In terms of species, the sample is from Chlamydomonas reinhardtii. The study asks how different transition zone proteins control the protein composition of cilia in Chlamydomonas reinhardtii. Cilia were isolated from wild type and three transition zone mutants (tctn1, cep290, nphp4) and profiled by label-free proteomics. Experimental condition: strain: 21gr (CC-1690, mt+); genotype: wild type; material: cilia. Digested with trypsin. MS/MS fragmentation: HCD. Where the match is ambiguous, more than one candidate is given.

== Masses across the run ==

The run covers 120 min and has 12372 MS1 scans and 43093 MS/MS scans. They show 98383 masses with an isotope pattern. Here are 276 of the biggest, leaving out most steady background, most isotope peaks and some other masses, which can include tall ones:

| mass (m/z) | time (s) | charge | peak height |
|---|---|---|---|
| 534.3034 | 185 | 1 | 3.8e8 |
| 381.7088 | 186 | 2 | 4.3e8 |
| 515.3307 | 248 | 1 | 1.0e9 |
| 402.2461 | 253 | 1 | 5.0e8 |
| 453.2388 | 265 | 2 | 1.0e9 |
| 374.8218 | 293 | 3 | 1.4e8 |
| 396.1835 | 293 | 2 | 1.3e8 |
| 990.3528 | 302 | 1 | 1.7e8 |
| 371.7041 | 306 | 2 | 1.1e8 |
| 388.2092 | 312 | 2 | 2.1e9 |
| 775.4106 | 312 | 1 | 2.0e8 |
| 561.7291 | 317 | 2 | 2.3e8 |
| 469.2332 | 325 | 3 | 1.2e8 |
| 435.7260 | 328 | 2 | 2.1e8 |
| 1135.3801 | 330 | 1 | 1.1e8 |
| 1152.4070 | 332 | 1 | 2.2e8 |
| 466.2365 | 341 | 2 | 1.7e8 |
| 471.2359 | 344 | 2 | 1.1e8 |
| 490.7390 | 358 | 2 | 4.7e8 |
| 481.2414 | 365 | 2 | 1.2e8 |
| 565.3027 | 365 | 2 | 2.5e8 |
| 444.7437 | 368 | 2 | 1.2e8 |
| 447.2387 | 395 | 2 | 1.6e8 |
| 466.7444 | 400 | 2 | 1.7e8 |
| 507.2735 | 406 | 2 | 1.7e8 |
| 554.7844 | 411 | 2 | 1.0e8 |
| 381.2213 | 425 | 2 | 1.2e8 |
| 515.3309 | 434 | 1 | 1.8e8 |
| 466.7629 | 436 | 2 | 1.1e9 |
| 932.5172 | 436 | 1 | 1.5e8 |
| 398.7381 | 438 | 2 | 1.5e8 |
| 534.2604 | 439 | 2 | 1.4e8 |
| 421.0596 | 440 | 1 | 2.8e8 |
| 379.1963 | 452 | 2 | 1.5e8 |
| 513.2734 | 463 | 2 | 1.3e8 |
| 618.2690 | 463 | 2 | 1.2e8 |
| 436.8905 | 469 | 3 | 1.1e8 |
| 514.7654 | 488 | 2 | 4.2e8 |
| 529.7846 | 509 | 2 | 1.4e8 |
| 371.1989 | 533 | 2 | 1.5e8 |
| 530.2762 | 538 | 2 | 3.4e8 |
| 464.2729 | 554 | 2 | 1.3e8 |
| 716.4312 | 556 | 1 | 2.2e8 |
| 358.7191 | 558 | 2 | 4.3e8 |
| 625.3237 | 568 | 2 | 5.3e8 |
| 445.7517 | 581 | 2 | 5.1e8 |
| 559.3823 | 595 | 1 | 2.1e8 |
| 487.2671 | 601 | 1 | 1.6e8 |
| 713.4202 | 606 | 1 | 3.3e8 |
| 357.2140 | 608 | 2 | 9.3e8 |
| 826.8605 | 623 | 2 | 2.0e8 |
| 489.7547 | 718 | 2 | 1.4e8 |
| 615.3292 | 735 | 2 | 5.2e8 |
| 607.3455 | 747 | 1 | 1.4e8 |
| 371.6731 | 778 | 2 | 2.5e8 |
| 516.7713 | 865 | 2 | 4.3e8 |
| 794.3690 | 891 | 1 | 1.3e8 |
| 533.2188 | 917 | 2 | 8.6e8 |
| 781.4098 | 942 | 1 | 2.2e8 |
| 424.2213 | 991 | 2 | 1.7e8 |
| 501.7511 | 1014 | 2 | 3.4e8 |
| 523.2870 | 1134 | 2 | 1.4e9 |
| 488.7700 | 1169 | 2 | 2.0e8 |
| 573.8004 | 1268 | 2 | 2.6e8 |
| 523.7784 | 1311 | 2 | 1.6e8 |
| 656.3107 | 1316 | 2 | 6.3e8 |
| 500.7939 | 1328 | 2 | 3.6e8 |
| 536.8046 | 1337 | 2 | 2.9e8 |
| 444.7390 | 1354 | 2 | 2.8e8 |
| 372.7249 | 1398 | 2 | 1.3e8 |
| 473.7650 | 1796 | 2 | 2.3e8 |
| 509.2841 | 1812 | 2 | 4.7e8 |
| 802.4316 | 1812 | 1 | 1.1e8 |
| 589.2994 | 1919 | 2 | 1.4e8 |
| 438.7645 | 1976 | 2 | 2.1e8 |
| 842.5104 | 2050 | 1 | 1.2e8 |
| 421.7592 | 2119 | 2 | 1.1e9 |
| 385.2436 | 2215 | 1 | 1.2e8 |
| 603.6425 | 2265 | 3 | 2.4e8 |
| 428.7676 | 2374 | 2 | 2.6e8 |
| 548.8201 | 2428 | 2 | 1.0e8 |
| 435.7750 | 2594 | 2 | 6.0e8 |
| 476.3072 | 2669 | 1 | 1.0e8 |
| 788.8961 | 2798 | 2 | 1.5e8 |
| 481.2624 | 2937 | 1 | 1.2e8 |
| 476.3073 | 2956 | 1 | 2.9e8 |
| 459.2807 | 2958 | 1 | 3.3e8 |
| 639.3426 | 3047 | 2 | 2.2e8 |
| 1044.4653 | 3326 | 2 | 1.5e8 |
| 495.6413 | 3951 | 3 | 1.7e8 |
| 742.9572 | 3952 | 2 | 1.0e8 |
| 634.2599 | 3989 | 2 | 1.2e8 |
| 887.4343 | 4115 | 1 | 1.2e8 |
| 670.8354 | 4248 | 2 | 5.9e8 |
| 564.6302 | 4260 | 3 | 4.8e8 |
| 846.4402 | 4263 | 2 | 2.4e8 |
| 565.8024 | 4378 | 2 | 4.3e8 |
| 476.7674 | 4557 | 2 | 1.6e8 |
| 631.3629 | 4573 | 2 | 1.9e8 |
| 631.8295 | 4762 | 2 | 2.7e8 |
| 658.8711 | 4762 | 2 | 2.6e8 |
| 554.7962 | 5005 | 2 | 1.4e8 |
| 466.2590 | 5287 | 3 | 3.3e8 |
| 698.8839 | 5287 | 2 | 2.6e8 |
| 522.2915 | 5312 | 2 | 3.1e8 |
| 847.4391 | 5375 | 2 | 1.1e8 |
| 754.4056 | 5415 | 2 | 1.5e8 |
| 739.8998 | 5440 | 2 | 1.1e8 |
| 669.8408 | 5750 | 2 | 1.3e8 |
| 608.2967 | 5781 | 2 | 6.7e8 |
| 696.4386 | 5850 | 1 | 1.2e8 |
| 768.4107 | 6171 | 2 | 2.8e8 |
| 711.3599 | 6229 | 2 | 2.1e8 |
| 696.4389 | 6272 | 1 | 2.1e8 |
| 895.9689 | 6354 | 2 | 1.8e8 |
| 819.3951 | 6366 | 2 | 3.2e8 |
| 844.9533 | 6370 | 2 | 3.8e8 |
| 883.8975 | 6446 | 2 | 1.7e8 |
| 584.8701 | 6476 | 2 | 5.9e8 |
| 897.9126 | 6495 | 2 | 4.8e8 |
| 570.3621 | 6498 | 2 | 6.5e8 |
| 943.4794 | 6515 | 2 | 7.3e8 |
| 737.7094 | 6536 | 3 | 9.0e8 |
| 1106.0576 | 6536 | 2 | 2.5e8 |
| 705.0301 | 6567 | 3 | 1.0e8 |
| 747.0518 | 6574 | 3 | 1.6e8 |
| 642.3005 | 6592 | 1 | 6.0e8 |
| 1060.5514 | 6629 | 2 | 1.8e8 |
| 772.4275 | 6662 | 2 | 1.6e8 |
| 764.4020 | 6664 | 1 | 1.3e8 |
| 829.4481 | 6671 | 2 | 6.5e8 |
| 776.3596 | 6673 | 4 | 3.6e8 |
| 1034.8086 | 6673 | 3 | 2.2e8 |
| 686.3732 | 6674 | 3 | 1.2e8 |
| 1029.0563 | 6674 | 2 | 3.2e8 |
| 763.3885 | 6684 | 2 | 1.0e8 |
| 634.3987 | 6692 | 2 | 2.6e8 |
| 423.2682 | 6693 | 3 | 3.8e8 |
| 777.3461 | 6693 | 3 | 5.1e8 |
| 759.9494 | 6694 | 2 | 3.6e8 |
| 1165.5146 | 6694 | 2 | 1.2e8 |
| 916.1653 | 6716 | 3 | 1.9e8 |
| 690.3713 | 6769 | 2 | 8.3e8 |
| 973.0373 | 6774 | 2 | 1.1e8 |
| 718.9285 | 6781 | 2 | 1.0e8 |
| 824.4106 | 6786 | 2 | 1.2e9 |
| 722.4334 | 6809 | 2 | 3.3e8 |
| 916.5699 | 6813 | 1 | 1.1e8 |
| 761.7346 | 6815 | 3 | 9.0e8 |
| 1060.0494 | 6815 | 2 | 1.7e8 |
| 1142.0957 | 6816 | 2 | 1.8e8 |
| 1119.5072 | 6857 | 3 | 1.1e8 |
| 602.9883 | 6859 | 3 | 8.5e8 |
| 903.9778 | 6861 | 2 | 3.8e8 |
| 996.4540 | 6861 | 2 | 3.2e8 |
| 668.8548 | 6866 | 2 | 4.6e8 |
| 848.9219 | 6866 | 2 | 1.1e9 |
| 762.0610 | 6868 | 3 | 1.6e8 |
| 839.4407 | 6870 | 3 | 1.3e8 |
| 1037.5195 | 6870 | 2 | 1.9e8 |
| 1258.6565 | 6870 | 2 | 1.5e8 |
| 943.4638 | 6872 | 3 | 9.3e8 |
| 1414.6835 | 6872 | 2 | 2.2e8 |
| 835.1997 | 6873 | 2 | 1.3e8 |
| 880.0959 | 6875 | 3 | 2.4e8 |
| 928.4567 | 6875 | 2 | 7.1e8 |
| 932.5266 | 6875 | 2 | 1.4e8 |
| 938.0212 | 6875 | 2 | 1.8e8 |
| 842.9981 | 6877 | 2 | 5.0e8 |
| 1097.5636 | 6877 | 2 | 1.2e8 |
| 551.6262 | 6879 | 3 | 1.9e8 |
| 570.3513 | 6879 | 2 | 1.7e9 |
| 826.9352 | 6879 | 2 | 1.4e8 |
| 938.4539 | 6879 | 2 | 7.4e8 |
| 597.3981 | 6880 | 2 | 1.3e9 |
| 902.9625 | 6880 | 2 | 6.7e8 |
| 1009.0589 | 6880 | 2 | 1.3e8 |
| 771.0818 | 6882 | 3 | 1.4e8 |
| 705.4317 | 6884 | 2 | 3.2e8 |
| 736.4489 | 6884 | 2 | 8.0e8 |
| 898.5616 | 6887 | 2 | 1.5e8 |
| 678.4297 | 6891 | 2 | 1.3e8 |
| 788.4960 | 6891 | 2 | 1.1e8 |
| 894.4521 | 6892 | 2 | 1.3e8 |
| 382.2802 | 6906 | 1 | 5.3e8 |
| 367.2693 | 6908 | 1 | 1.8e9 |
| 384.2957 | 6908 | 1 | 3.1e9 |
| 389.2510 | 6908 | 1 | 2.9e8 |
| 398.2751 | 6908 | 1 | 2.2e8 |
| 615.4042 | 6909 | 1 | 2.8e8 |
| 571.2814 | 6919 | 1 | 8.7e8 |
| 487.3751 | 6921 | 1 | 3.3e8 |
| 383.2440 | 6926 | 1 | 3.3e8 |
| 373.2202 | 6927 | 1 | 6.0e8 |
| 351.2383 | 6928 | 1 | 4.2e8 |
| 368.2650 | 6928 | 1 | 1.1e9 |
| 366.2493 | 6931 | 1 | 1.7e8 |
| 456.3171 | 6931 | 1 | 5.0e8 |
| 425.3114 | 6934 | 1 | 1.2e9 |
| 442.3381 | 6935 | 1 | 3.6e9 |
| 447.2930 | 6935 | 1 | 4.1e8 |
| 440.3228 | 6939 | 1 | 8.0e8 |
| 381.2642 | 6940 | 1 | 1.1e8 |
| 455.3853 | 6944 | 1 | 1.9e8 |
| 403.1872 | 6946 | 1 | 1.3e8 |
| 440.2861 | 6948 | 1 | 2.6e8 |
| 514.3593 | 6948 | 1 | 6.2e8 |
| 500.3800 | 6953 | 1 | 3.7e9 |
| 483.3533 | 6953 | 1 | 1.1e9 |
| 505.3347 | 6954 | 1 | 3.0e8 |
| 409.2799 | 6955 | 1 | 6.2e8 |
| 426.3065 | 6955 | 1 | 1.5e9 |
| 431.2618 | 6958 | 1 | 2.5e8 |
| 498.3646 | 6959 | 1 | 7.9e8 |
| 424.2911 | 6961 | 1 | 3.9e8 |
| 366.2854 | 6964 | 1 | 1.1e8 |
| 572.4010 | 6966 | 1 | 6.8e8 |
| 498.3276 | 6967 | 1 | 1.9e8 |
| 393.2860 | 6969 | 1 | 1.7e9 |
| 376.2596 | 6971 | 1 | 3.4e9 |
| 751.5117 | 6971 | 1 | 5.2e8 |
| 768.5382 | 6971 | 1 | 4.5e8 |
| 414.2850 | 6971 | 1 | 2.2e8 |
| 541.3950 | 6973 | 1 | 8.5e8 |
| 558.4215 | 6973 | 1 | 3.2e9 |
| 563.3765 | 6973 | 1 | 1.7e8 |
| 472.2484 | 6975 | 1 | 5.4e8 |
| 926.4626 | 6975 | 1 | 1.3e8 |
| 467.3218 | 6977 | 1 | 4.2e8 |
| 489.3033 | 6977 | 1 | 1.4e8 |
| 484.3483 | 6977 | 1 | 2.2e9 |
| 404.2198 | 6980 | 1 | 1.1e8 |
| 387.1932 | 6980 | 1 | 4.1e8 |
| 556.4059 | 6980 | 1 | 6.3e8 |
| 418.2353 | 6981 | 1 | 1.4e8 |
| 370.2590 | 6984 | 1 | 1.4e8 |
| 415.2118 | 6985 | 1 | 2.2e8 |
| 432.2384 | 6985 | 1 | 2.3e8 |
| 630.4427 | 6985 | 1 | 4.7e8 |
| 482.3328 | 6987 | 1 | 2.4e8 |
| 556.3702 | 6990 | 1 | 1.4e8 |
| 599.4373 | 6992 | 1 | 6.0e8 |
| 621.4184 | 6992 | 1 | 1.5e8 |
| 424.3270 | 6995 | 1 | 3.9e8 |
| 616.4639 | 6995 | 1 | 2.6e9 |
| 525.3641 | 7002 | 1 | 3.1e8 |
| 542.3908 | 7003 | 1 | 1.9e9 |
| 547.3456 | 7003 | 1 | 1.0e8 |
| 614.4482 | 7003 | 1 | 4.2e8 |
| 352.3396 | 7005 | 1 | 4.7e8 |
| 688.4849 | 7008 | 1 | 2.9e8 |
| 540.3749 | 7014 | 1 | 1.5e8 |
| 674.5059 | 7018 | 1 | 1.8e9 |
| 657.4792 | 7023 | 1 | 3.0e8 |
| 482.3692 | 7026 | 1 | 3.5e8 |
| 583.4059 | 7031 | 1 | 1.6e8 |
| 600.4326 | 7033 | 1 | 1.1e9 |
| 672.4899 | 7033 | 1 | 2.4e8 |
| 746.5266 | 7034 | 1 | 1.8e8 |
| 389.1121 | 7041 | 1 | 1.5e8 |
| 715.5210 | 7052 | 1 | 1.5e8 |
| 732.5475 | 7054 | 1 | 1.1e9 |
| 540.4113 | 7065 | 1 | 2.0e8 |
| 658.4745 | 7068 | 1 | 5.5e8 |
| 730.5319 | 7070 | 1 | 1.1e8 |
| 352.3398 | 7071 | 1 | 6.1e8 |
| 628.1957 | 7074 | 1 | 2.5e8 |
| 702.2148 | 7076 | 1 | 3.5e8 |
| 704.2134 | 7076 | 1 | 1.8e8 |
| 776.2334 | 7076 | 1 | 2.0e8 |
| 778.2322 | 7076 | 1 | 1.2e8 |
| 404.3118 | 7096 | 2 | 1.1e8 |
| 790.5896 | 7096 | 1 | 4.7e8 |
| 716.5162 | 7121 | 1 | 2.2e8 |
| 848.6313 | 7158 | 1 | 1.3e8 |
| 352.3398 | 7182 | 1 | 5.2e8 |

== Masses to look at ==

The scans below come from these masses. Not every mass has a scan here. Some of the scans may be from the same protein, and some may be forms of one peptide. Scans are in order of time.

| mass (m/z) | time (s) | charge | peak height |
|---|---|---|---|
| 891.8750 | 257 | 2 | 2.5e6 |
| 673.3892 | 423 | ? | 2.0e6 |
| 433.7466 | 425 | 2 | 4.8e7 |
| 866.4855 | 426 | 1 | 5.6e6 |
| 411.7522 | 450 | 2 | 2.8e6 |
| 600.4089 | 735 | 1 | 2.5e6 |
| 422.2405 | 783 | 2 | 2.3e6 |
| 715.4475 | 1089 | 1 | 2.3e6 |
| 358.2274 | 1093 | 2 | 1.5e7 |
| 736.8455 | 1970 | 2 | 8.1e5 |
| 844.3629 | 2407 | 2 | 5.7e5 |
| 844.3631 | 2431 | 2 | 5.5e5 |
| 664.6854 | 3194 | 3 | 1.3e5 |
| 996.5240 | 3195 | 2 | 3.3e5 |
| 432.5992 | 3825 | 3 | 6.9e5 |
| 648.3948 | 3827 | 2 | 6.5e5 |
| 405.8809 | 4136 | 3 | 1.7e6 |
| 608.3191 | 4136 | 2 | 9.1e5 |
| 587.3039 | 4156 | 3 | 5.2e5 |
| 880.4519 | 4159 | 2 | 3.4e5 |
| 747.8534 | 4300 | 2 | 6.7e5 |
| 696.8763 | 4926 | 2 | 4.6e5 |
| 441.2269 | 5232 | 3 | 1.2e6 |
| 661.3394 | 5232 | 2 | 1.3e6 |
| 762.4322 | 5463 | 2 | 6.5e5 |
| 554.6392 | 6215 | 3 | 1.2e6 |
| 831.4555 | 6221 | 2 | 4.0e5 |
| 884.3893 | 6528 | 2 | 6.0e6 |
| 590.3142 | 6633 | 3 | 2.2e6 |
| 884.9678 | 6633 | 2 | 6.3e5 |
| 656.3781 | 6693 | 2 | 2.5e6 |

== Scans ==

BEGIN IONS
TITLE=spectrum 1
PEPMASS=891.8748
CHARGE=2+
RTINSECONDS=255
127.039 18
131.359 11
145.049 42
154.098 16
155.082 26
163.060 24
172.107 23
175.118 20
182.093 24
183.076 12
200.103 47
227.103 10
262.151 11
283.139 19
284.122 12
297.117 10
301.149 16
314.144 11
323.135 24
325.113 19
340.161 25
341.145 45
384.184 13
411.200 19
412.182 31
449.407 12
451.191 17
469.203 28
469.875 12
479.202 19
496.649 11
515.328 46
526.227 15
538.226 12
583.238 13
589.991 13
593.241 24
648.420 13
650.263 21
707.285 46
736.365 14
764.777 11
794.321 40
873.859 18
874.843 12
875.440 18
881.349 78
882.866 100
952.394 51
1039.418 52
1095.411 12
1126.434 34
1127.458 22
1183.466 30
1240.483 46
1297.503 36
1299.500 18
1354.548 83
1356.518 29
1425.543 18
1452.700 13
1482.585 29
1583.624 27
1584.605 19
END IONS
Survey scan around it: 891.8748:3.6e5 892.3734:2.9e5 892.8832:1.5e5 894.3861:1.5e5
Likeliest peptide: QATGAGGGGSSASSGGGGGC[Carbamidomethyl]SR (almost certain, 99%)
From: Uncharacterized protein (CHLRE_16g654800v5, A0A2K3CT47)
Annotation:
a2 172.107
y1 175.118
b2-H2O 182.093
b2-NH3 183.076
b2 200.103
y2 262.151
b3-H2O 283.139
b3-NH3 284.122
b3 301.149
b4-H2O 340.161
b4-NH3 341.145
b5-H2O 411.200
b5-NH3 412.182
b6-NH3 469.203
y4 479.202
b7-NH3 526.227
b8-NH3 583.238
y6 593.241
y7 650.263
y8 707.285
y9 794.321
y10 881.349
precursor-H2O++ 882.866
y11 952.394
y12 1039.418
y13 1126.434
y14 1183.466
y15 1240.483
y16 1297.503
y17 1354.548
y19 1482.585
y20 1583.624

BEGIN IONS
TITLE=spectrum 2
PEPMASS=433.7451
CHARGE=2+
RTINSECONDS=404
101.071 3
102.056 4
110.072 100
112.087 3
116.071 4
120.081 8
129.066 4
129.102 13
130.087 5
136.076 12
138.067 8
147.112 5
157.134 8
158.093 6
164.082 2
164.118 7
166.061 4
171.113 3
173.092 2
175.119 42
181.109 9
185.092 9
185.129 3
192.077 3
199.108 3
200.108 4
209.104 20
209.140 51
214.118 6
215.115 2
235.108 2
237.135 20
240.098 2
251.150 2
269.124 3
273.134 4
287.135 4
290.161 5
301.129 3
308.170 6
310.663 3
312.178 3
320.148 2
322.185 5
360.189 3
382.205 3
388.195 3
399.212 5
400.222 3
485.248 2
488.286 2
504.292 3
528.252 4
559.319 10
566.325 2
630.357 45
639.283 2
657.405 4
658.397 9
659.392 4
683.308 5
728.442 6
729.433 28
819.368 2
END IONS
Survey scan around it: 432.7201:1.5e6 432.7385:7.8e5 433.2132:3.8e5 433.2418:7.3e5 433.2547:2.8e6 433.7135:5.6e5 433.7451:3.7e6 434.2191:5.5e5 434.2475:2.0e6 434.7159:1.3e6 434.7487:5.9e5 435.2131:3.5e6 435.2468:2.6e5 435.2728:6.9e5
Likeliest peptide: HVAAALER (almost certain, 98%)
From: Uncharacterized protein (CHLRE_16g654800v5, A0A2K3CT47)
Annotation:
E immonium 102.056
H immonium 110.072
R-NH3 immonium 112.087
internal AL-CO 157.134
y1-NH3 158.093
internal VA 171.113
y1 175.119
internal AL 185.129
a2 209.140
internal AAA 214.118
b2 237.135
y2-NH3 287.135
b3-H2O 290.161
b3 308.170
y3-NH3 400.222
y4 488.286
y5 559.319
y6 630.357
y7 729.433

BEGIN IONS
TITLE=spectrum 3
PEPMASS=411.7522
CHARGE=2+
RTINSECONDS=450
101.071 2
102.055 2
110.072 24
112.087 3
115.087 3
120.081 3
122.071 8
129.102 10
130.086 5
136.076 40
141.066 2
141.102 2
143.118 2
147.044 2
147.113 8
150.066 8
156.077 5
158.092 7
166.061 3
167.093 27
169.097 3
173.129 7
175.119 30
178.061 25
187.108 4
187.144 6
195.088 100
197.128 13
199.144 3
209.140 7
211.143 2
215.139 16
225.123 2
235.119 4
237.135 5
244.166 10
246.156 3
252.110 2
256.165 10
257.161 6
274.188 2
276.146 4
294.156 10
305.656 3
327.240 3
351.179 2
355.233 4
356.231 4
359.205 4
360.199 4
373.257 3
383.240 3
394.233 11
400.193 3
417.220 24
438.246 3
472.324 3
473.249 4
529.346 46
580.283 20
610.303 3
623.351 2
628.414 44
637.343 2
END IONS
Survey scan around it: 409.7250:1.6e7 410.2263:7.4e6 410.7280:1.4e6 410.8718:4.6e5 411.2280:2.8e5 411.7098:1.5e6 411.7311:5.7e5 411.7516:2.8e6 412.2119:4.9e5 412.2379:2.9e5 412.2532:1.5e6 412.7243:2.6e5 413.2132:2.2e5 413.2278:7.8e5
Likeliest peptide: GHVGVVVR (almost certain, 99%)
From: Uncharacterized protein (CHLRE_16g654800v5, A0A2K3CT47)
Annotation:
H immonium 110.072
R-NH3 immonium 112.087
y1-NH3 158.092
a2 167.093
y1 175.119
b2 195.088
internal VV 199.144
internal HV-CO 209.140
internal HV 237.135
internal VGV 256.165
y2-NH3 257.161
y2 274.188
b3-H2O 276.146
b3 294.156
b4 351.179
internal VGVV 355.233
y3-NH3 356.231
y3 373.257
y7++ 383.240
y4 472.324
y5 529.346
y6 628.414

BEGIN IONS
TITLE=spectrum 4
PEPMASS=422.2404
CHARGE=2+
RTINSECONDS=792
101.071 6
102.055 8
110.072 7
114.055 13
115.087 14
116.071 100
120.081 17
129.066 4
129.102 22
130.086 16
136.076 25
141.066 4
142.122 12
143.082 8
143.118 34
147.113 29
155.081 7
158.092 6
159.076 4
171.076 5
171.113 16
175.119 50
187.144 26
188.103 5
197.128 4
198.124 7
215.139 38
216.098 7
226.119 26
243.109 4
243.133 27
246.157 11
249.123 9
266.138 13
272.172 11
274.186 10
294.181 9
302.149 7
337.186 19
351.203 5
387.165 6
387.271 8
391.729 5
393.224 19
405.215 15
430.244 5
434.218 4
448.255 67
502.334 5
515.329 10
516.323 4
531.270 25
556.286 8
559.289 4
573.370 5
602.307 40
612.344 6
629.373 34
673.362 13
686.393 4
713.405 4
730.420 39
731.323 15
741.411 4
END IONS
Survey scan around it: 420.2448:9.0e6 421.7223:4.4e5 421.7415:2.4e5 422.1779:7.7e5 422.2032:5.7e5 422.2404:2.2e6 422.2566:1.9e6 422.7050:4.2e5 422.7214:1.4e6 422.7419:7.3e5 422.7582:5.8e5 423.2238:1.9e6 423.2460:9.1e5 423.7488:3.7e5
Likeliest peptide: VAPQPGFK (almost certain, 99%)
From: Uncharacterized protein (CHLRE_16g654800v5, A0A2K3CT47)
Annotation:
Q immonium 101.071
F immonium 120.081
y1-H2O 129.102
y1-NH3 130.086
a2 143.118
y1 147.113
b2 171.113
y2 294.181
internal PGF 302.149
y6++ 337.186
y3 351.203
y4-H2O 430.244
y4 448.255
y5-NH3 559.289
y6 673.362
Likely also present: ITNQLVR/2 at m/z 422.26, with y1 175.119, b2 215.139, y2 274.186, y3 387.271, y4 515.329, y5 629.373, y6 730.420

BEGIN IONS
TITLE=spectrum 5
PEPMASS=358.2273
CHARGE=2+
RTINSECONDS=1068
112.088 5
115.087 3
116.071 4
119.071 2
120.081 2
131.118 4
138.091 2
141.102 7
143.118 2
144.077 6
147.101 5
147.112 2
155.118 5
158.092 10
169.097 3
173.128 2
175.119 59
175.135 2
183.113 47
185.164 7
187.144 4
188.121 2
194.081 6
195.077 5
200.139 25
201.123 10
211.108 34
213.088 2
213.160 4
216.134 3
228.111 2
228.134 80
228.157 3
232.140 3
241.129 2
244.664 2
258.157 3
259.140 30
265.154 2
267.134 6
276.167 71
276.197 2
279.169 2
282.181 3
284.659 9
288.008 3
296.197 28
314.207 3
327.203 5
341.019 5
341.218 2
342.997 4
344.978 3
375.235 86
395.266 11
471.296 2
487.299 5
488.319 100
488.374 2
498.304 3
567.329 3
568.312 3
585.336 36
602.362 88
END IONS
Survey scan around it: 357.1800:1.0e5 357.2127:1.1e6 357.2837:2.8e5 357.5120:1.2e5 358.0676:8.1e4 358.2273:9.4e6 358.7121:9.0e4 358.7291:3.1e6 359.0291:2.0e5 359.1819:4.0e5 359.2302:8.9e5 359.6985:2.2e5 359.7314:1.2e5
Likeliest peptide: AGVLVTR (highly likely, 85%) or something unlisted (less likely, 15%)
From: Uncharacterized protein (CHLRE_16g654800v5, A0A2K3CT47)
Annotation:
R-NH3 immonium 112.088
y1-NH3 158.092
internal VT-CO 173.128
y1 175.119
internal VT-H2O 183.113
internal VL-CO 185.164
a3 200.139
internal VT 201.123
internal VL 213.160
b3 228.134
y4++ 244.664
y2-H2O 258.157
y2-NH3 259.140
y2 276.167
internal LVT-H2O 296.197
internal LVT 314.207
b4 341.218
y3 375.235
y4-NH3 471.296
y4 488.319

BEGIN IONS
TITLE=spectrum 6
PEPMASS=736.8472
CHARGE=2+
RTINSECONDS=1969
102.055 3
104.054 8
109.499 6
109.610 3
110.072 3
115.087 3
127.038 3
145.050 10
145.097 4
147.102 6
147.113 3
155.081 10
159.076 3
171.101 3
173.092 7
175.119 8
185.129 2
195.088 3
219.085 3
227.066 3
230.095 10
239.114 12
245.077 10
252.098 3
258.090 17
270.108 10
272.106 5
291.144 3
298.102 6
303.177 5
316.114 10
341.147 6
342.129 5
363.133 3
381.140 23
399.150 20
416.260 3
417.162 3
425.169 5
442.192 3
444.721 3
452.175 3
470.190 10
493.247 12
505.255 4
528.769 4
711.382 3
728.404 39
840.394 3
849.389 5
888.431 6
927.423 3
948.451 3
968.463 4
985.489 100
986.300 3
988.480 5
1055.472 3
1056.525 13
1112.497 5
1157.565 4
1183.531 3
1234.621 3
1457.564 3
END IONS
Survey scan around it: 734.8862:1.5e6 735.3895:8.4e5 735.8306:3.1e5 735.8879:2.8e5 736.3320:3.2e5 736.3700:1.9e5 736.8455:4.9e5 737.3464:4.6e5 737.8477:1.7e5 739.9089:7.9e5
Likeliest peptide: EDATAPC[Carbamidomethyl]PSQLGAR (almost certain, 99%)
From: Uncharacterized protein (CHLRE_16g654800v5, A0A2K3CT47)
Annotation:
a1 102.055
internal AT-CO 145.097
internal AT-H2O 155.081
internal AT 173.092
y1 175.119
b2-H2O 227.066
internal PC[Carbamidomethyl]-CO 230.095
b2 245.077
internal PC[Carbamidomethyl] 258.090
b3-H2O 298.102
y3 303.177
b3 316.114
b4-H2O 399.150
y4 416.260
b4 417.162
y8++ 444.721
b5-H2O 470.190
y9++ 493.247
y10++ 528.769
y7-NH3 711.382
y7 728.404
y8 888.431
y9-NH3 968.463
y9 985.489
y10 1056.525
y11 1157.565

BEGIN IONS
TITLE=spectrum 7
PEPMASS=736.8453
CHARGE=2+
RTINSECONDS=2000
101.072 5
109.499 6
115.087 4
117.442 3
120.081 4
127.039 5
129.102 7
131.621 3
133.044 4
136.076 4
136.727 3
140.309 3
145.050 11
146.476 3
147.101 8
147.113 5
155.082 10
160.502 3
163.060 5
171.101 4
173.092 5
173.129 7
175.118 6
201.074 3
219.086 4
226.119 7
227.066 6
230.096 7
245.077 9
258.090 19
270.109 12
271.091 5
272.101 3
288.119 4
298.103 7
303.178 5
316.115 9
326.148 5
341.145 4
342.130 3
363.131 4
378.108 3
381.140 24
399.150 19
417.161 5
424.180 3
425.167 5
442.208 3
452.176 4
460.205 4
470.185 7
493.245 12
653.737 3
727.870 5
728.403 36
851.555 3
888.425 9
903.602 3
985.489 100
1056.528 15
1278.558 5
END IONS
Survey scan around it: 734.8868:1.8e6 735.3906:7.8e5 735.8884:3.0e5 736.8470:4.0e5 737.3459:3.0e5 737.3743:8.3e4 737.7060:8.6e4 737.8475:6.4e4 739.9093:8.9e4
The same precursor as scan 6. The peaks in common include that scan's b4, y1, y3, y7, y8, y9, y9++ and y10.
Likeliest peptide: EDATAPC[Carbamidomethyl]PSQLGAR (almost certain, 99%)
From: Uncharacterized protein (CHLRE_16g654800v5, A0A2K3CT47)
Annotation:
Q immonium 101.072
C(cam) immonium 133.044
internal AT-H2O 155.082
internal AT 173.092
y1 175.118
b2-H2O 227.066
internal PC[Carbamidomethyl]-CO 230.096
b2 245.077
internal PC[Carbamidomethyl] 258.090
a3 288.119
b3-H2O 298.103
y3 303.178
b3 316.115
b4-H2O 399.150
b4 417.161
b5-H2O 470.185
y9++ 493.245
y7 728.403
y8 888.425
y9 985.489
y10 1056.528

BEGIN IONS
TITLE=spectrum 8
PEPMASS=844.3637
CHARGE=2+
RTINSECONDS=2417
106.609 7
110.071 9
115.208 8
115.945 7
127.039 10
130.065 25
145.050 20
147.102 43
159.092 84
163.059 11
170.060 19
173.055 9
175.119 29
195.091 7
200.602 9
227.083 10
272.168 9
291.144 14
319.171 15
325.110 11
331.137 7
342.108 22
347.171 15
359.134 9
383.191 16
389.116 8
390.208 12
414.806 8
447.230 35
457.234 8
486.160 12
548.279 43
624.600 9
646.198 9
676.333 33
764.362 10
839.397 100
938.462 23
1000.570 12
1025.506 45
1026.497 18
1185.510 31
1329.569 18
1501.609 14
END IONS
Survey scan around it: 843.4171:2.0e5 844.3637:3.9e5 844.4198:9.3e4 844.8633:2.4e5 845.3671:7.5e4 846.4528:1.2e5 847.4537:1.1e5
Likeliest peptide: WGDGSC[Carbamidomethyl]SVYQTGAGSR (almost certain, 99%)
From: Uncharacterized protein (CHLRE_16g654800v5, A0A2K3CT47)
Annotation:
W immonium 159.092
internal GD 173.055
y1 175.119
y3 319.171
a3 331.137
b3 359.134
y4 390.208
y5 447.230
y6 548.279
y7 676.333
y8 839.397
y9 938.462
y10 1025.506
y11 1185.510
y13 1329.569
y15 1501.609

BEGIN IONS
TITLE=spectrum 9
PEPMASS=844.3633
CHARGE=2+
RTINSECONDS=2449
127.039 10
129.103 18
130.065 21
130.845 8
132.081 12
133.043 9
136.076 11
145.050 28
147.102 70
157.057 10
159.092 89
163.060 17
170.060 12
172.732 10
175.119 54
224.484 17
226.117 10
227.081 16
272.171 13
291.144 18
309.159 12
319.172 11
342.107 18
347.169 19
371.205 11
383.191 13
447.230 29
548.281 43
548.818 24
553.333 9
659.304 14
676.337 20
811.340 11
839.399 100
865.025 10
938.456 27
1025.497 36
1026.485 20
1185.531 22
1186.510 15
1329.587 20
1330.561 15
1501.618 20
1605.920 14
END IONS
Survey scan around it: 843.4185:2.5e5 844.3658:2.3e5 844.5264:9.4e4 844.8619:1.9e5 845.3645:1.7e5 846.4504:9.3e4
The same precursor as scan 8. Recurring here: scan 8's y5, y6, y7, y8, y10, y11, y13 and y15.
Likeliest peptide: WGDGSC[Carbamidomethyl]SVYQTGAGSR (almost certain, 99%)
From: Uncharacterized protein (CHLRE_16g654800v5, A0A2K3CT47)
Annotation:
C(cam) immonium 133.043
Y immonium 136.076
W immonium 159.092
y1 175.119
y3 319.172
y5 447.230
y6 548.281
y7-NH3 659.304
y7 676.337
y8 839.399
y10 1025.497
y11 1185.531
y13 1329.587
y15 1501.618

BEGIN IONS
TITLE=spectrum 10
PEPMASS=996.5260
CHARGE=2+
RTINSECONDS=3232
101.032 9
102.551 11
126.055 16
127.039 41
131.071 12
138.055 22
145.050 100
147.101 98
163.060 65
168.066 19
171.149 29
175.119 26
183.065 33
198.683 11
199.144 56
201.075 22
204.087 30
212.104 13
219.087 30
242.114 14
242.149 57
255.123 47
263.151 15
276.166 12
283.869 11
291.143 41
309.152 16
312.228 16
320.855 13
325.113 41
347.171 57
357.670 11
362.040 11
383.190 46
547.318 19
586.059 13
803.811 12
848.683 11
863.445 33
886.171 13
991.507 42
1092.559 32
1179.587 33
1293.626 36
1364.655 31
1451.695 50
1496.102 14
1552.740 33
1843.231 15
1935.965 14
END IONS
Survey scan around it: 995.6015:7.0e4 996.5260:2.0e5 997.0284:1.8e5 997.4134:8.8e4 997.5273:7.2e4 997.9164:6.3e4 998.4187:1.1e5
Likeliest peptide: VVLQTSANSTGASQTGTLTR (almost certain, 99%)
From: Uncharacterized protein (CHLRE_16g654800v5, A0A2K3CT47)
Annotation:
a2 171.149
y1 175.119
b2 199.144
y2 276.166
b3 312.228
y5 547.318
y8 863.445
y10 991.507
y11 1092.559
y12 1179.587
y13 1293.626
y14 1364.655
y15 1451.695
y16 1552.740

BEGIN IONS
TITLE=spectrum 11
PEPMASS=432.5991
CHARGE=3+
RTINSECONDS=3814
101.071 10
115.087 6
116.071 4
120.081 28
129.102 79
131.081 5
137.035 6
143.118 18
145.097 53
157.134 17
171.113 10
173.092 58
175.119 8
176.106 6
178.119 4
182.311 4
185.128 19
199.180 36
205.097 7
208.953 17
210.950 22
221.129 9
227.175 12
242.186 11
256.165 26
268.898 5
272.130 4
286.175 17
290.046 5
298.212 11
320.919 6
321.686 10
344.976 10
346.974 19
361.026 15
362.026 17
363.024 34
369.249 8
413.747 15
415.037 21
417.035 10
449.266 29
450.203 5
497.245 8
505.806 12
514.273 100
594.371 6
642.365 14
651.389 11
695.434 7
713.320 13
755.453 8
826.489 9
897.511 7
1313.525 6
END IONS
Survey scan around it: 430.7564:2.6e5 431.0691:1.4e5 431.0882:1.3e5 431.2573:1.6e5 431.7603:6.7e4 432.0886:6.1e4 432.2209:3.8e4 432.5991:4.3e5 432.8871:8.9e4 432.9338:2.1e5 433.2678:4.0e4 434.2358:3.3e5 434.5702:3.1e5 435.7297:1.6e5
Likeliest peptide: TALLAALKPQGGR (almost certain, 99%)
From: Uncharacterized protein (CHLRE_16g654800v5, A0A2K3CT47)
Annotation:
Q immonium 101.071
a2 145.097
b2 173.092
y1 175.119
internal LAA 256.165
y3-NH3 272.130
b3 286.175
internal ALL 298.212
y6++ 321.686
internal ALLA 369.249
y8++ 413.747
y9++ 449.266
y5-NH3 497.245
y10++ 505.806
y5 514.273
y6 642.365
y7 755.453
y8 826.489
y9 897.511

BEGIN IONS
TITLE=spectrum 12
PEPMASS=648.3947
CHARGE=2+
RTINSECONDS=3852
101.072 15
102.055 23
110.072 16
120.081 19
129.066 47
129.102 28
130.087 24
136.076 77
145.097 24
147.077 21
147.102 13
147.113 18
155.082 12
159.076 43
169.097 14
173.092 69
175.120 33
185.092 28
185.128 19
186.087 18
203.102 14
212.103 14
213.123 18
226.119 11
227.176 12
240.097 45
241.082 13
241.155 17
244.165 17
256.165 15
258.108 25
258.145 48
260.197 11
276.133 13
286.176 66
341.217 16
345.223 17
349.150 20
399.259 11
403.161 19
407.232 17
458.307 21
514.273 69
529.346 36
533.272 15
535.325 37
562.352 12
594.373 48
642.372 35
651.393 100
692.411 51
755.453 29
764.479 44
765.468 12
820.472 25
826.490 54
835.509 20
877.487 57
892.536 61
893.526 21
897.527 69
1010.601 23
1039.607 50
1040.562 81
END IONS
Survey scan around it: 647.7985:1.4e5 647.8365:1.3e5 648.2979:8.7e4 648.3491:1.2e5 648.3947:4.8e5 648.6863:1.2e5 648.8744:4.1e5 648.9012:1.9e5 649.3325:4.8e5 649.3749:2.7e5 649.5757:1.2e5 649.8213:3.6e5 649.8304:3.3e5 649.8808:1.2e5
The same neutral mass as scan 11, in a different charge state. Recurring here: that scan's b2, b3, y1, y5, y6, y7, y8 and y9.
Likeliest peptide: TALLAALKPQGGR (almost certain, 99%)
From: Uncharacterized protein (CHLRE_16g654800v5, A0A2K3CT47)
Annotation:
Q immonium 101.072
a2 145.097
b2-H2O 155.082
b2 173.092
y1 175.120
internal LAA 256.165
b3 286.176
b4 399.259
y5 514.273
y11++ 562.352
y6 642.372
y7 755.453
y8 826.490
y9 897.527
Likely also present: SAVFGAIGPPRPK/2 at m/z 648.87, with y1 147.113, b2 159.076, y2 244.165, b3 258.145, b6 533.272, y5 594.373, y6 651.393, y7 764.479, y9 892.536, y10 1039.607

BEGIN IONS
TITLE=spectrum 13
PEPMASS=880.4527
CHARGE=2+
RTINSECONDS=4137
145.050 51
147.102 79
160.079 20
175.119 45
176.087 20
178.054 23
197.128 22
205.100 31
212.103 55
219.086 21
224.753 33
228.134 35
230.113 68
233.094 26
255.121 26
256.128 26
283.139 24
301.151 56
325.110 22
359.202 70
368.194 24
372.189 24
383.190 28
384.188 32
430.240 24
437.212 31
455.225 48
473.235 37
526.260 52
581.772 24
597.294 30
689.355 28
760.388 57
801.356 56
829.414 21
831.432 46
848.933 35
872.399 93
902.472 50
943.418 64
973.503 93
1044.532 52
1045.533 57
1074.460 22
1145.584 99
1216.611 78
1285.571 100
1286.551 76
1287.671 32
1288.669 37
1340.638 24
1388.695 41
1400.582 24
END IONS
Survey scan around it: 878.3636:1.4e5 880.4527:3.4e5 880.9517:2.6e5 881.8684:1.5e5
Likeliest peptide: SAAAATAATAAAAATSAAPSR (almost certain, 99%)
From: Uncharacterized protein (CHLRE_16g654800v5, A0A2K3CT47)
Annotation:
y1 175.119
b3-H2O 212.103
b3 230.113
internal APS 256.128
b4-H2O 283.139
b4 301.151
y3 359.202
b5 372.189
y4 430.240
b6-H2O 455.225
b6 473.235
b7-H2O 526.260
b8-H2O 597.294
y7 689.355
y8 760.388
y9 831.432
y10 902.472
y11 973.503
y12 1044.532
y12 13C 1045.533
y13 1145.584
y14 1216.611
y15 1287.671
y15 13C 1288.669
y16 1388.695

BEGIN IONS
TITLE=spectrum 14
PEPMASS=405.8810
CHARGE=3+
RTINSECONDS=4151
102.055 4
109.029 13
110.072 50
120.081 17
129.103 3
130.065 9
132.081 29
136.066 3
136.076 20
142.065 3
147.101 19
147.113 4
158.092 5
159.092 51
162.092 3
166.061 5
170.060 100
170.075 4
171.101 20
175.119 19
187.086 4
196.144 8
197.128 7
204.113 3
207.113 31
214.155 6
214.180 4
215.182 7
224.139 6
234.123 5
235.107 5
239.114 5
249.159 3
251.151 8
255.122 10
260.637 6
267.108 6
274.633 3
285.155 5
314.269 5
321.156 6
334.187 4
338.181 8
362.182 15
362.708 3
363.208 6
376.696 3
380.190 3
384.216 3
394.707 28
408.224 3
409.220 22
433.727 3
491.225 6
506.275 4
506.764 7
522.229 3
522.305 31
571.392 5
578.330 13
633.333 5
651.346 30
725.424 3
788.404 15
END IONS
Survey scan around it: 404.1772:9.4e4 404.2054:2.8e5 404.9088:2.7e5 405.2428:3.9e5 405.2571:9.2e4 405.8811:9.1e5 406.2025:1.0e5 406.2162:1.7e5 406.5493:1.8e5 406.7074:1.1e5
Likeliest peptide: WQLHELAYR (almost certain, 99%)
From: Uncharacterized protein (CHLRE_16g654800v5, A0A2K3CT47)
Annotation:
E immonium 102.055
H immonium 110.072
Y immonium 136.076
y1-NH3 158.092
W immonium 159.092
y1 175.119
internal AY-CO 207.113
internal AY 235.107
internal HE-CO 239.114
internal LH 251.151
internal HE 267.108
b4-NH3++ 274.633
y2-NH3 321.156
y2 338.181
internal LHE-H2O 362.182
internal LHE 380.190
y6++ 394.707
y3 409.220
y8-H2O++ 506.275
y8-NH3++ 506.764
y4 522.305
y5-H2O 633.333
y5 651.346
y6 788.404

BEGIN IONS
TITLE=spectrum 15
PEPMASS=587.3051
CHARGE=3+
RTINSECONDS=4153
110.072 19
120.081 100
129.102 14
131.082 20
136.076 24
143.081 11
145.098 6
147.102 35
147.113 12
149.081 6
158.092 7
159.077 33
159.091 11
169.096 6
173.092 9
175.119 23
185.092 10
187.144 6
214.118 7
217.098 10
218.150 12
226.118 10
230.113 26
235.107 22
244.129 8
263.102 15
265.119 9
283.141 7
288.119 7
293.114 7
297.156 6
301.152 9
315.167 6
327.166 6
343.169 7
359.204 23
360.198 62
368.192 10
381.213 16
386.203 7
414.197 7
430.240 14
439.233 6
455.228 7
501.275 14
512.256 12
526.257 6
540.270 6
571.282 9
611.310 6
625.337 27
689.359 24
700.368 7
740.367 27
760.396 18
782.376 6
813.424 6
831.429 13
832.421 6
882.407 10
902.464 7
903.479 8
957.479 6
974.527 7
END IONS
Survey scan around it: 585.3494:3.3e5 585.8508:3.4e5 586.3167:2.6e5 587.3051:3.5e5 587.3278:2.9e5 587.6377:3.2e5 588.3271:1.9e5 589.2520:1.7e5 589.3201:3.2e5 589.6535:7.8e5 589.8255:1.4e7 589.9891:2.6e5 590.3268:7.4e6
The same neutral mass as scan 13, at another charge and at about the same time. The peaks in common include that scan's b4, y1, y3, y4, y7, y8, y9 and y10.
Likeliest peptide: SAAAATAATAAAAATSAAPSR (almost certain, 99%)
From: Uncharacterized protein (CHLRE_16g654800v5, A0A2K3CT47)
Annotation:
a2 131.082
y1-NH3 158.092
b2 159.077
y1 175.119
internal AAA 214.118
internal AAT-H2O 226.118
b3 230.113
internal AAT 244.129
b4-H2O 283.141
b4 301.152
internal AAAT 315.167
internal SAAP 327.166
y3 359.204
y4 430.240
b6-H2O 455.228
y5 501.275
b7-H2O 526.257
y6-NH3 571.282
y7 689.359
y8 760.396
y9-H2O 813.424
y9 831.429
y10 902.464

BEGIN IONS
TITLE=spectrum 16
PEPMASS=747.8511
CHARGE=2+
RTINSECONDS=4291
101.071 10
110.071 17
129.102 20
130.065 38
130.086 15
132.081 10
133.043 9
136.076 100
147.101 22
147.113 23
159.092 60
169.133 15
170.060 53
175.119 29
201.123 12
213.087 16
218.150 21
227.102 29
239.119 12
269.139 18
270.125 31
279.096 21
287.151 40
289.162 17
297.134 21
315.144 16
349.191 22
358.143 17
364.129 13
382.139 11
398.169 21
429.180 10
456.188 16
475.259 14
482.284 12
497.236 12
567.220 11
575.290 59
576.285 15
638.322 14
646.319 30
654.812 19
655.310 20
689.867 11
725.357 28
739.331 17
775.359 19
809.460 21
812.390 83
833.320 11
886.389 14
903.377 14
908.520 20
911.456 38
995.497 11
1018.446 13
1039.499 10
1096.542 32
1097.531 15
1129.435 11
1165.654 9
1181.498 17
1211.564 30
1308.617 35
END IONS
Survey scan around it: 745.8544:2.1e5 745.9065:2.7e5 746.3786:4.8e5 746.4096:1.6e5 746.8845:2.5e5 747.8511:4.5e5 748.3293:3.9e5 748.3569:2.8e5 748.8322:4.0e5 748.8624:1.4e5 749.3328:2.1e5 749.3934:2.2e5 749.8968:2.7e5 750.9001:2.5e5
Likeliest peptide: WPDGQVSSYSVGGR (almost certain, 99%)
From: Uncharacterized protein (CHLRE_16g654800v5, A0A2K3CT47)
Annotation:
Q immonium 101.071
Y immonium 136.076
W immonium 159.092
y1 175.119
y3 289.162
internal PDGQ 398.169
b4 456.188
y5 475.259
internal PDGQV 497.236
b5-NH3 567.220
y6 638.322
y13++ 654.812
y13++ 13C 655.310
y7 725.357
y8 812.390
y9 911.456
y11 1096.542
y12 1211.564
y13 1308.617

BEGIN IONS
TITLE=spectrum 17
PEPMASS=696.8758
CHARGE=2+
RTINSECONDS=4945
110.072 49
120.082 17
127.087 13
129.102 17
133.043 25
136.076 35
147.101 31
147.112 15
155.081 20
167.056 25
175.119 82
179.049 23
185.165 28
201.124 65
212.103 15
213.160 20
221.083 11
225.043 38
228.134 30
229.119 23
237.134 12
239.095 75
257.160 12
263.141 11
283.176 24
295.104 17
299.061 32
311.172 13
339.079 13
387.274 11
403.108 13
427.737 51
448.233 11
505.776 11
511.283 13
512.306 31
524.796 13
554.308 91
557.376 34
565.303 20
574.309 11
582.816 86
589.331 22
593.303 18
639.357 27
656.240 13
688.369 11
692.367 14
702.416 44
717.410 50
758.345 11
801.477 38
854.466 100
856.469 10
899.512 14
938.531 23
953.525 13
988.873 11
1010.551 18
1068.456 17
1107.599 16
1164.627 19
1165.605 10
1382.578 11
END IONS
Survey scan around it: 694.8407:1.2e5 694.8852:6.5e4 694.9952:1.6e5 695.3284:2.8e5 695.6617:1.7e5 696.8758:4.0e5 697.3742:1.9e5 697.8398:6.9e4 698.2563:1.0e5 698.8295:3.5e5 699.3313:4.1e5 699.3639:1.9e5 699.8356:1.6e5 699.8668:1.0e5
Likeliest peptide: DLGPGVHC[Carbamidomethyl]GLLVR (almost certain, 99%)
From: Uncharacterized protein (CHLRE_16g654800v5, A0A2K3CT47)
Annotation:
H immonium 110.072
internal GP-CO 127.087
C(cam) immonium 133.043
internal GP 155.081
y1 175.119
internal LV-CO 185.165
a2 201.124
internal GPG 212.103
internal LV 213.160
b2 229.119
internal VH 237.134
y2-NH3 257.160
internal GPGV 311.172
y3 387.274
y7++ 427.737
y9++ 505.776
y10++ 554.308
y5 557.376
y11-NH3++ 574.309
y11++ 582.816
y12++ 639.357
precursor-NH3++ 688.369
y6 717.410
y7 854.466
y8 953.525
y9 1010.551
y10 1107.599
y11 1164.627

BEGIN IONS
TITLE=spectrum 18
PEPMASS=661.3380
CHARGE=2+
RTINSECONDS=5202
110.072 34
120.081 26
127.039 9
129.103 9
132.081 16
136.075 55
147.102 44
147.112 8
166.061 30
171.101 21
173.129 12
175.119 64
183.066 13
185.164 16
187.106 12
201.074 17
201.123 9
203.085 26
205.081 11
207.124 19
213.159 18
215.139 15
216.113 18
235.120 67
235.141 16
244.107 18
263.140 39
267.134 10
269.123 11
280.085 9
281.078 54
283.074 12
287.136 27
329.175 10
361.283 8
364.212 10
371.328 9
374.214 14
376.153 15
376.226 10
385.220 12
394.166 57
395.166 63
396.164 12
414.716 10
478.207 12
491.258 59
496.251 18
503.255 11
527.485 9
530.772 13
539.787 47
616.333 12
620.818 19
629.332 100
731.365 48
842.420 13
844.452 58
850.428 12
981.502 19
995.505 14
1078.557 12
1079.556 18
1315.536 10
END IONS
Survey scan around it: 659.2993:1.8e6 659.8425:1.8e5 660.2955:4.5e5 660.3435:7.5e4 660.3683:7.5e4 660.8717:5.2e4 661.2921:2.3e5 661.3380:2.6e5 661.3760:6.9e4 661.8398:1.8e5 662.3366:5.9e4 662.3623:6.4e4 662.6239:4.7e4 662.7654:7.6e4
Likeliest peptide: GWPHLDLEAQR (almost certain, 99%)
From: Uncharacterized protein (CHLRE_16g654800v5, A0A2K3CT47)
Annotation:
H immonium 110.072
y1 175.119
a2 216.113
b2 244.107
y3 374.214
y8++ 491.258
y4 503.255
y9-H2O++ 530.772
y9++ 539.787
y5 616.333
y6 731.365
y7 844.452
y8 981.502
y9 1078.557

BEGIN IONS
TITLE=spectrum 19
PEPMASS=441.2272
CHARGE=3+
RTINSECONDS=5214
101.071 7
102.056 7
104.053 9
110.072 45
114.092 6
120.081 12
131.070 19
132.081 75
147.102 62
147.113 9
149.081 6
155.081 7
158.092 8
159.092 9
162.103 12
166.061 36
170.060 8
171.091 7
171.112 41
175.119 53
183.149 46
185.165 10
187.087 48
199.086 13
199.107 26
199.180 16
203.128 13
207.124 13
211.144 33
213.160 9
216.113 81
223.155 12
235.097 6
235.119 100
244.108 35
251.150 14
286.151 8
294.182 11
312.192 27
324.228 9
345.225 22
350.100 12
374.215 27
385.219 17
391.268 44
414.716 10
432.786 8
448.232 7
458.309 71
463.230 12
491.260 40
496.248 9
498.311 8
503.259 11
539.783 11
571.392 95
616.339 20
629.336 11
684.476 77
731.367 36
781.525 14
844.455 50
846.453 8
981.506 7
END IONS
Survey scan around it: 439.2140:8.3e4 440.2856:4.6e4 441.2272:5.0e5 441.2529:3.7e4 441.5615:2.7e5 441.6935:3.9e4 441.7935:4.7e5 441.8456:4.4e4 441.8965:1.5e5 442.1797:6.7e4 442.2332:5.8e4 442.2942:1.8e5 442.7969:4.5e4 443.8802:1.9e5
Same neutral mass as scan 18, at another charge and at about the same time. The peaks in common include that scan's y3, y4, y5, y6, y7, y8, y8++ and y9++.
Likeliest peptide: GWPHLDLEAQR (almost certain, 99%)
From: Uncharacterized protein (CHLRE_16g654800v5, A0A2K3CT47)
Annotation:
Q immonium 101.071
E immonium 102.056
H immonium 110.072
y1-NH3 158.092
W immonium 159.092
y1 175.119
a2 216.113
b2 244.108
y2-NH3 286.151
y3 374.215
internal PHLD 463.230
y8++ 491.260
y4 503.259
y9++ 539.783
y5 616.339
y6 731.367
y7 844.455
y8 981.506
Likely also present: TPLLLAVR/2 at m/z 441.79, with b2 199.107, b3 312.192, y3 345.225, y4 458.309, y5 571.392, y6 684.476, y7 781.525

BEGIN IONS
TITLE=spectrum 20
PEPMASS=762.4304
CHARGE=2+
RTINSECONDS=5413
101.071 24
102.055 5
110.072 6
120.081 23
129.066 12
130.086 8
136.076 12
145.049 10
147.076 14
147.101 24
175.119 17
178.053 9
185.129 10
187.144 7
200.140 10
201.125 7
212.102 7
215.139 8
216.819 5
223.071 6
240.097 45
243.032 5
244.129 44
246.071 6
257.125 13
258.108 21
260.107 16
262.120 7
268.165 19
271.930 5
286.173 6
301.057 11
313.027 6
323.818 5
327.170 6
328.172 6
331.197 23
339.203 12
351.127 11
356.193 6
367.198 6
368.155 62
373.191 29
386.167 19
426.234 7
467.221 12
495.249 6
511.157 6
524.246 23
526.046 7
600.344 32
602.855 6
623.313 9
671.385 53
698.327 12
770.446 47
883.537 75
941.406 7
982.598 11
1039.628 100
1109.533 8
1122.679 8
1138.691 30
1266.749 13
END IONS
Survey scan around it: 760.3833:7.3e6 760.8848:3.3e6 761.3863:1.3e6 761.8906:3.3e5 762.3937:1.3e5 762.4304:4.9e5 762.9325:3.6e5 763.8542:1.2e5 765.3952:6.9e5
Likeliest peptide: EQQVGVLVAPVAASR (almost certain, 99%)
From: Uncharacterized protein (CHLRE_16g654800v5, A0A2K3CT47)
Annotation:
Q immonium 101.071
a1 102.055
y1 175.119
b2-H2O 240.097
internal QQ 257.125
b2 258.108
internal VAP 268.165
internal APVA 339.203
internal QQV 356.193
b3-H2O 368.155
b3 386.167
internal PVAAS 426.234
b4-H2O 467.221
b5-H2O 524.246
y6 600.344
b6-H2O 623.313
y7 671.385
y8 770.446
y9 883.537
y10 982.598
y11 1039.628
y12 1138.691
y13 1266.749

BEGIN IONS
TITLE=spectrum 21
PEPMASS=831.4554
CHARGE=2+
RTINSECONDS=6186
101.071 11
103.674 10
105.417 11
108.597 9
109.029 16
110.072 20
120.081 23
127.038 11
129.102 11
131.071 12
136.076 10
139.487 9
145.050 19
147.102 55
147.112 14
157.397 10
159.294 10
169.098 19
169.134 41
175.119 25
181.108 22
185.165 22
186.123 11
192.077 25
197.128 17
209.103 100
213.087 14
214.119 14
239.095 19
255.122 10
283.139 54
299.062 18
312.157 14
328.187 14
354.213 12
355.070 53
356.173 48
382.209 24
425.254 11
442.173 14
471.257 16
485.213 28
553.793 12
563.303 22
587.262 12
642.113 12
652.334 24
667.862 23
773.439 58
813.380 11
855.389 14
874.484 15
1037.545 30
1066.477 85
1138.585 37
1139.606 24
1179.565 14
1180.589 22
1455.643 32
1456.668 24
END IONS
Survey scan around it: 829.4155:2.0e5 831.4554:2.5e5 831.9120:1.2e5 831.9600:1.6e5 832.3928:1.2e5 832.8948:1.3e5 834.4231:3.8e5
Likeliest peptide: VLDPVTYTPLPHGPR (almost certain, 99%)
From: Uncharacterized protein (CHLRE_16g654800v5, A0A2K3CT47)
Annotation:
H immonium 110.072
Y immonium 136.076
y1 175.119
a2 185.165
b3 328.187
y5 563.303
y12++ 667.862
y7 773.439
y8 874.484
y9 1037.545
y10 1138.585

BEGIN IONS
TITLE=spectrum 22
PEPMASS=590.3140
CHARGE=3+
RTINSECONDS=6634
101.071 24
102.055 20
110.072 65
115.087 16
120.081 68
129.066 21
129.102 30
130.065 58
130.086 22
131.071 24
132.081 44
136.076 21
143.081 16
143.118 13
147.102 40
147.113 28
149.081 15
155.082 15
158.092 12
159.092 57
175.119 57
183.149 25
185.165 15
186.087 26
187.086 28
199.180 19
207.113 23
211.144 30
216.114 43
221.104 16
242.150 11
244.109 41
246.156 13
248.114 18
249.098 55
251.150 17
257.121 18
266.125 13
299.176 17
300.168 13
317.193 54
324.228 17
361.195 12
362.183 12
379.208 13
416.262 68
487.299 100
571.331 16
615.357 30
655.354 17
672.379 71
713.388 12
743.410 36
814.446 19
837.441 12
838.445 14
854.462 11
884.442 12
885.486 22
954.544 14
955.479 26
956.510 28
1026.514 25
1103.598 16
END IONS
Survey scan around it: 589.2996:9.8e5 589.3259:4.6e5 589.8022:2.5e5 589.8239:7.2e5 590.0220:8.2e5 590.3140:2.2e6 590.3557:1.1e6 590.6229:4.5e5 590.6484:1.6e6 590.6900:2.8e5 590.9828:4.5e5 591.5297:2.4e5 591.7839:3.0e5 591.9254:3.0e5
Likeliest peptide: GWTALHFAAAAGQAVAAR (almost certain, 99%)
From: Uncharacterized protein (CHLRE_16g654800v5, A0A2K3CT47)
Annotation:
Q immonium 101.071
H immonium 110.072
internal AA-CO 115.087
F immonium 120.081
internal AG 129.066
internal AA 143.081
y1-NH3 158.092
W immonium 159.092
y1 175.119
internal GQ 186.087
a2 216.114
internal AVA 242.150
b2 244.109
y2 246.156
internal LH 251.150
y3-NH3 300.168
y3 317.193
y4 416.262
y5 487.299
y6 615.357
y7-NH3 655.354
y7 672.379
y8 743.410
y9 814.446
b8 884.442
y10 885.486
b9 955.479
b10 1026.514
y12 1103.598

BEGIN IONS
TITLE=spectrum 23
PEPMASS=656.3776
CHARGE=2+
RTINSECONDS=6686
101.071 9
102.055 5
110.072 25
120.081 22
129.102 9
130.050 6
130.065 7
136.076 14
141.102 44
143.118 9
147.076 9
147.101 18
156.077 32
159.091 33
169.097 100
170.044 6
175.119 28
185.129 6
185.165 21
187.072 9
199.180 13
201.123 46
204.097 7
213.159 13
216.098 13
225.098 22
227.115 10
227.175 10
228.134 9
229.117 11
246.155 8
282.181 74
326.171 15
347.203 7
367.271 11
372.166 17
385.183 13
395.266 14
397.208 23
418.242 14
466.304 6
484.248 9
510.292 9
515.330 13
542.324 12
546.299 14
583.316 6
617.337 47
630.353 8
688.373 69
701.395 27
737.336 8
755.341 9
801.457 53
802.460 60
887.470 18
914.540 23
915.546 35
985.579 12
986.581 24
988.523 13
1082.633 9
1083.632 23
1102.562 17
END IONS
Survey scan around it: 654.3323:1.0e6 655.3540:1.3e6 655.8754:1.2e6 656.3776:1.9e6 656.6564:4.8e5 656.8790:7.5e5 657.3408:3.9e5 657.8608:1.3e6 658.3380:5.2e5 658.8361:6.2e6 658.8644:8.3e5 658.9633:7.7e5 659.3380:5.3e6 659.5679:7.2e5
Likeliest peptide: DLPALLAAQATAR isolated at M+1 (almost certain, 99%)
From: Uncharacterized protein (CHLRE_16g654800v5, A0A2K3CT47)
Annotation:
Q immonium 101.071
y1 175.119
a2 201.123
b2 229.117
y2 246.155
internal LPA 282.181
b3 326.171
y3 347.203
internal LPAL 395.266
b4 397.208
y4 418.242
internal PALLA 466.304
b5 510.292
y5 546.299
y6 617.337
y7 688.373
y8 801.457
y8 13C 802.460
y9 914.540
y9 13C 915.546
y10 985.579
y10 13C 986.581
y11 1082.633
y11 13C 1083.632

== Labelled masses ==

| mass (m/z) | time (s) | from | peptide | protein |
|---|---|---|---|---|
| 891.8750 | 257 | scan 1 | QATGAGGGGSSASSGGGGGC[Carbamidomethyl]SR | Uncharacterized protein (A0A2K3CT47) |
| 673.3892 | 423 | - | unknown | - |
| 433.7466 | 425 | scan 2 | HVAAALER | Uncharacterized protein (A0A2K3CT47) |
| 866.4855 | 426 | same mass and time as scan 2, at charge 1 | HVAAALER | Uncharacterized protein (A0A2K3CT47) |
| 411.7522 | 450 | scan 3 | GHVGVVVR | Uncharacterized protein (A0A2K3CT47) |
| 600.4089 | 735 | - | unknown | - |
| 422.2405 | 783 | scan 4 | VAPQPGFK | Uncharacterized protein (A0A2K3CT47) |
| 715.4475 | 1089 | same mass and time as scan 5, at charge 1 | AGVLVTR | Uncharacterized protein (A0A2K3CT47) |
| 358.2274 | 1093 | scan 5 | AGVLVTR | Uncharacterized protein (A0A2K3CT47) |
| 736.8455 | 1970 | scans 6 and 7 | EDATAPC[Carbamidomethyl]PSQLGAR | Uncharacterized protein (A0A2K3CT47) |
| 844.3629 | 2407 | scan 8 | WGDGSC[Carbamidomethyl]SVYQTGAGSR | Uncharacterized protein (A0A2K3CT47) |
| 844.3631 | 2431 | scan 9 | WGDGSC[Carbamidomethyl]SVYQTGAGSR | Uncharacterized protein (A0A2K3CT47) |
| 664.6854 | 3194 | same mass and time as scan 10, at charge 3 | VVLQTSANSTGASQTGTLTR | Uncharacterized protein (A0A2K3CT47) |
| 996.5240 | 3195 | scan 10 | VVLQTSANSTGASQTGTLTR | Uncharacterized protein (A0A2K3CT47) |
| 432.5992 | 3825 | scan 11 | TALLAALKPQGGR | Uncharacterized protein (A0A2K3CT47) |
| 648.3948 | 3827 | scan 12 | TALLAALKPQGGR | Uncharacterized protein (A0A2K3CT47) |
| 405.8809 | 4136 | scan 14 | WQLHELAYR | Uncharacterized protein (A0A2K3CT47) |
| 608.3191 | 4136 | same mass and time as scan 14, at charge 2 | WQLHELAYR | Uncharacterized protein (A0A2K3CT47) |
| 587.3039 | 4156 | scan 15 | SAAAATAATAAAAATSAAPSR | Uncharacterized protein (A0A2K3CT47) |
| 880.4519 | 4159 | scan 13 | SAAAATAATAAAAATSAAPSR | Uncharacterized protein (A0A2K3CT47) |
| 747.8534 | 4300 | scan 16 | WPDGQVSSYSVGGR | Uncharacterized protein (A0A2K3CT47) |
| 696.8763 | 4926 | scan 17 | DLGPGVHC[Carbamidomethyl]GLLVR | Uncharacterized protein (A0A2K3CT47) |
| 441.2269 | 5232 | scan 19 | GWPHLDLEAQR | Uncharacterized protein (A0A2K3CT47) |
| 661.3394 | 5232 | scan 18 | GWPHLDLEAQR | Uncharacterized protein (A0A2K3CT47) |
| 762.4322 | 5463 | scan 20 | EQQVGVLVAPVAASR | Uncharacterized protein (A0A2K3CT47) |
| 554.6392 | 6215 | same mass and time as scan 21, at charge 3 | VLDPVTYTPLPHGPR | Uncharacterized protein (A0A2K3CT47) |
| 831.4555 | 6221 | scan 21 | VLDPVTYTPLPHGPR | Uncharacterized protein (A0A2K3CT47) |
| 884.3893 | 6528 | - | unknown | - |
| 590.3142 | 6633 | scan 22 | GWTALHFAAAAGQAVAAR | Uncharacterized protein (A0A2K3CT47) |
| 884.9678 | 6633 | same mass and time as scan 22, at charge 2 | GWTALHFAAAAGQAVAAR | Uncharacterized protein (A0A2K3CT47) |
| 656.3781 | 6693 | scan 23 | DLPALLAAQATAR isolated at M+1 | Uncharacterized protein (A0A2K3CT47) |

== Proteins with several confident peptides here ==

- Scans 1, 2, 3, 4, 5, 6, 7, 8, 9, 10, 11, 12, 13, 14, 15, 16, 17, 18, 19, 20, 21, 22 and 23: 18 peptides of Uncharacterized protein (CHLRE_16g654800v5, A0A2K3CT47). These scans cover residues 29-46, 250-270, 354-362, 487-499, 598-610, 792-798, 907-920, 1209-1229, 1299-1313, 1318-1333, 1451-1470, 1621-1628, 1647-1661, 1781-1791, 1876-1905 and 2103-2116 of its 3392 residues.